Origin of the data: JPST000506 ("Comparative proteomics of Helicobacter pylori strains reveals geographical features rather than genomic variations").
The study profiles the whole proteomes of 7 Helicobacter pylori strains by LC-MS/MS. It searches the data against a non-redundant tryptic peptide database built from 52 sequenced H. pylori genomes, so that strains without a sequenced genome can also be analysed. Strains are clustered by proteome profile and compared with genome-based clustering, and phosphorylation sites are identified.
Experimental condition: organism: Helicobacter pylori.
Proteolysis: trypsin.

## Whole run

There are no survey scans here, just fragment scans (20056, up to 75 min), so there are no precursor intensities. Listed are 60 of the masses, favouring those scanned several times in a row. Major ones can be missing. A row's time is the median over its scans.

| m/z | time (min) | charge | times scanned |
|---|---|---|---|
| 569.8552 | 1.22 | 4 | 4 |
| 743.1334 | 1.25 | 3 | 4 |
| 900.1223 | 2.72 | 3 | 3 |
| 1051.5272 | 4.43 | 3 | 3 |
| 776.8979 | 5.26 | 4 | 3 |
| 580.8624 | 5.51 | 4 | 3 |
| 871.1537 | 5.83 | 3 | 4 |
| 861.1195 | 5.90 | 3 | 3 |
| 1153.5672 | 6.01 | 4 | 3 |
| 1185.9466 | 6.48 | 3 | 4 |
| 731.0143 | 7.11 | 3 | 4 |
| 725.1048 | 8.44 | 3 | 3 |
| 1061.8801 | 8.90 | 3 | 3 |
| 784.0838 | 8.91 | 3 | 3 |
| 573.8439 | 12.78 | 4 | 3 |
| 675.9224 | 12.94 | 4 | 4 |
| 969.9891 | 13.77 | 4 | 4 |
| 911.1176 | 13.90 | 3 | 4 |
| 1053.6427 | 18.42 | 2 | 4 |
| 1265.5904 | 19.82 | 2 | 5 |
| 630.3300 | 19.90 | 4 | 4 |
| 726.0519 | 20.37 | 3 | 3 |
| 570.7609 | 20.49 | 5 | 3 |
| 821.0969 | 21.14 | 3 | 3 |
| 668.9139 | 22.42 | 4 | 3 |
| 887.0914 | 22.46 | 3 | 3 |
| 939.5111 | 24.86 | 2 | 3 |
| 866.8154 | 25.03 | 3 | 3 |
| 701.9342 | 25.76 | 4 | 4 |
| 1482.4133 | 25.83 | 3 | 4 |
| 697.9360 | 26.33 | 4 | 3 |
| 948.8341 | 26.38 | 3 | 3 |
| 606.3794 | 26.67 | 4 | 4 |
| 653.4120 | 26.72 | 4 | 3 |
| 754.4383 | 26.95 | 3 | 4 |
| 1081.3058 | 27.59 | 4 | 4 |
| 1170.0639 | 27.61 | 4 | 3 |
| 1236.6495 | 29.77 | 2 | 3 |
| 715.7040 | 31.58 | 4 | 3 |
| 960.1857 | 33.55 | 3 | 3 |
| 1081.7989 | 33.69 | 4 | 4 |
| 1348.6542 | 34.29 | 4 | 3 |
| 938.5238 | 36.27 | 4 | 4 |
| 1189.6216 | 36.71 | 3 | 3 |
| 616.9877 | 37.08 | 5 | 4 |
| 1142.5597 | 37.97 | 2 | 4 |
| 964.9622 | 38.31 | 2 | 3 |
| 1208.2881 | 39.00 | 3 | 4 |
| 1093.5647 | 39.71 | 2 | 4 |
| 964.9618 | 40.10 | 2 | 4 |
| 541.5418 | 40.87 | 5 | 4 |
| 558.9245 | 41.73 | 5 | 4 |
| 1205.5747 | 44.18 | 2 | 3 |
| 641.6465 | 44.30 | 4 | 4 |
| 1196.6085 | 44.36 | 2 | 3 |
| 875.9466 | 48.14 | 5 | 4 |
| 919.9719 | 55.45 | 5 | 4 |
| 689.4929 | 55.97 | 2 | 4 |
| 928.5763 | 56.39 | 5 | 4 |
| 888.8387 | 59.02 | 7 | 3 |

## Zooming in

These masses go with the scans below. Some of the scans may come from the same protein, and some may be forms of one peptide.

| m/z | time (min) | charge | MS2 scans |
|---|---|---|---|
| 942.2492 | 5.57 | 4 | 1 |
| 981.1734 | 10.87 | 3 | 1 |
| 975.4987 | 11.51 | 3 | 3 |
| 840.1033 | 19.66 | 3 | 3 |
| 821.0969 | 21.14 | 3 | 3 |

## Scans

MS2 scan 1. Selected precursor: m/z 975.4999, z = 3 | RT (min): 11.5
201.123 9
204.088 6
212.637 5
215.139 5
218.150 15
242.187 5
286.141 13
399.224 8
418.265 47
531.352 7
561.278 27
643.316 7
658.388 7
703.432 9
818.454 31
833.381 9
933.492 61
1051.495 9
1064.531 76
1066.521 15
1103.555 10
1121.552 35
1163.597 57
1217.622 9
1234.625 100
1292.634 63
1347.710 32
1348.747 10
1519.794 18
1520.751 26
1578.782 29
Fragment assignments:
218.15	y2 +AK
418.27	y4 +SL
531.35	y5 +I
703.43	y7 +TA
818.45	y8 +D
933.49	y9 +D
1064.53	y10 +M
1163.60	y11 +V
1292.63	y12 +E
1520.75	y14 +DI
242.19	b2 +KL
658.39	b6
1121.55	b10
561.28	b10^2+
1234.63	b11 +L
1347.71	b12 +I
201.12	y2-NH3
1103.56	b10-H2O
1217.62	b11-NH3
215.14	int TL
286.14	int IGD
399.22	int LIGD
Likeliest peptide: KLDTLSYNDALIGDIEVMDDTAISLAK
How sure: 0.99
Source protein: Uridylate kinase (pyrH, P56106)

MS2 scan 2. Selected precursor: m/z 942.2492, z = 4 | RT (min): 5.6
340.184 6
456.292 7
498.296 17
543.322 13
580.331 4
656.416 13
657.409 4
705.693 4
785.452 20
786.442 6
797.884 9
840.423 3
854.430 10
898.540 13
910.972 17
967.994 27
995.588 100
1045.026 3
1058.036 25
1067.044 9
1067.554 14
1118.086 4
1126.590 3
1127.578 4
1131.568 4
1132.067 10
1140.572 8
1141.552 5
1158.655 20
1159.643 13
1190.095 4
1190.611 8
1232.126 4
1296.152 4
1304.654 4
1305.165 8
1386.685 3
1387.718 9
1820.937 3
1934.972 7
Fragment assignments:
456.29	y4
543.32	y5 +S
656.42	y6 +I
785.45	y7 +E
898.54	y8 +I
995.59	y9 +P
1158.66	y10 +Y
498.30	b5
797.88	b13^2+
854.43	b14^2+ +L
1820.94	b15 +I
910.97	b15^2+
1934.97	b16 +N
967.99	b16^2+
1067.04	b18^2+ +PT
1140.57	b19^2+ +F
1190.10	b20^2+ +V
1304.65	b22^2+ +TQ
1058.04	b18-H2O^2+
1131.57	b19-H2O^2+
1132.07	b19-NH3^2+
1232.13	b21-NH3^2+
1296.15	b22-NH3^2+
340.18	int PIE
1067.55	b18^2+ iso1
1305.17	b22^2+ iso1
Likeliest peptide: LLAEAFDH[Carbamidomethyl]FVEHQLINPTFVTQYPIEISPLAR
How sure: 0.10
Other candidates: LLAEAFDHFVEH[Carbamidomethyl]QLINPTFVTQYPIEISPLAR (confidence 0.10); LLAE[Carbamidomethyl]AFDHFVEHQLINPTFVTQYPIEISPLAR (confidence 0.10); [Carbamidomethyl]-LLAEAFDHFVEHQLINPTFVTQYPIEISPLAR (confidence 0.05); other (confidence 0.65)
The peaks do not settle the modification site.
Source protein: Lysine--tRNA ligase (lysS, P56126), if the peptide is right

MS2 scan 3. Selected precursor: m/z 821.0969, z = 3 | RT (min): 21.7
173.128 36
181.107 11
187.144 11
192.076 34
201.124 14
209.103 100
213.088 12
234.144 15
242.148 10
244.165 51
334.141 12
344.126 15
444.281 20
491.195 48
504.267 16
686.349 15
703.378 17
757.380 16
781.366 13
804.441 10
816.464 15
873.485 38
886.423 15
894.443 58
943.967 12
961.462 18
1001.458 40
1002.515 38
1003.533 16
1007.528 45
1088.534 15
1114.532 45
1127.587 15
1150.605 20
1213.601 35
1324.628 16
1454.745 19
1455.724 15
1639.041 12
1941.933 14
Fragment assignments:
234.14	y2 +SK
757.38	y7
886.42	y8 +E
1001.46	y9 +D
1114.53	y10 +L
1213.60	y11 +V
1454.75	y13 +LQ
209.10	b2 +AH
781.37	b7
894.44	b8 +L
1007.53	b9 +L
504.27	b9^2+
1324.63	y12-NH3
181.11	a2
213.09	int PD
242.15	int LQ
686.35	int PDVFNL
Likeliest peptide: AHPDVFNLLLQVLDEGHLTDSK
How sure: 0.90
Source protein: Chaperone protein ClpB (clpB, P71404)

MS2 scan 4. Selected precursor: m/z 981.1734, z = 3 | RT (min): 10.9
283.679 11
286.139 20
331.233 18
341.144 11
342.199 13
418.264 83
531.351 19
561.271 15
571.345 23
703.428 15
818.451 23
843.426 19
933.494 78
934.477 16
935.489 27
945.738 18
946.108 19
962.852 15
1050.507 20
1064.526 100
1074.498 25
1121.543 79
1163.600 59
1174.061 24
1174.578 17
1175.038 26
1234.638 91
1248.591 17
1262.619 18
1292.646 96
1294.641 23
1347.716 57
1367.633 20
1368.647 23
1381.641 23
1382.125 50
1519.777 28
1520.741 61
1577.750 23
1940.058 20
Fragment assignments:
331.23	y3 +LAK
418.26	y4 +S
531.35	y5 +I
703.43	y7 +TA
818.45	y8 +D
933.49	y9 +D
1292.65	y24^2+
571.35	b5
935.49	b8 +SYN
1050.51	b9 +D
1121.54	b10 +A
561.27	b10^2+
1234.64	b11 +L
1347.72	b12 +I
1519.78	b14 +GD
286.14	int IGD
342.20	int IEV
Likeliest peptide: KLDTLSYNDALIGDIEVM[Oxidation]DDTAISLAK as its M+1 isotope
How sure: 0.90
Source protein: Uridylate kinase (pyrH, P56106)

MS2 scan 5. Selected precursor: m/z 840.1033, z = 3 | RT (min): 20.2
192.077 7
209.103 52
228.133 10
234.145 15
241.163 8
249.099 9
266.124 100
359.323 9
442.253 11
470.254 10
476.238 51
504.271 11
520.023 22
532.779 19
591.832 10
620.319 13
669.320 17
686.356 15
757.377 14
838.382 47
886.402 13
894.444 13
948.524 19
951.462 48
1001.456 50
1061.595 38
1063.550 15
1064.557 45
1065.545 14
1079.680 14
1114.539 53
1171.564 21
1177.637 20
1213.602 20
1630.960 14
Fragment assignments:
234.15	y2 +SK
757.38	y7
1001.46	y9 +DE
1114.54	y10 +L
1213.60	y11 +V
266.12	b2 +AH[Carbamidomethyl]
838.38	b7
951.46	b8 +L
476.24	b8^2+
1064.56	b9 +L
532.78	b9^2+
1177.64	b10 +L
228.13	int NL
Likeliest peptide: AH[Carbamidomethyl]PDVFNLLLQVLDEGHLTDSK
How sure: 0.25
Other candidates: other (confidence 0.75)
Source protein: Chaperone protein ClpB (clpB, P71404), if the peptide is right

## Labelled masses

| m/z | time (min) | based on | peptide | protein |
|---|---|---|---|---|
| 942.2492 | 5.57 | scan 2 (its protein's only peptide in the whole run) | LLAEAFDH[Carbamidomethyl]FVEHQLINPTFVTQYPIEISPLAR (only a guess) | lysS, if the peptide is right (rests on one peptide) |
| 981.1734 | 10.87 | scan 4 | KLDTLSYNDALIGDIEVM[Oxidation]DDTAISLAK as its M+1 isotope | pyrH |
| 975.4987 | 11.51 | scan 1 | KLDTLSYNDALIGDIEVMDDTAISLAK | pyrH |
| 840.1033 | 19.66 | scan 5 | AH[Carbamidomethyl]PDVFNLLLQVLDEGHLTDSK (only a guess) | clpB, if the peptide is right |
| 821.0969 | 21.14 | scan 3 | AHPDVFNLLLQVLDEGHLTDSK | clpB |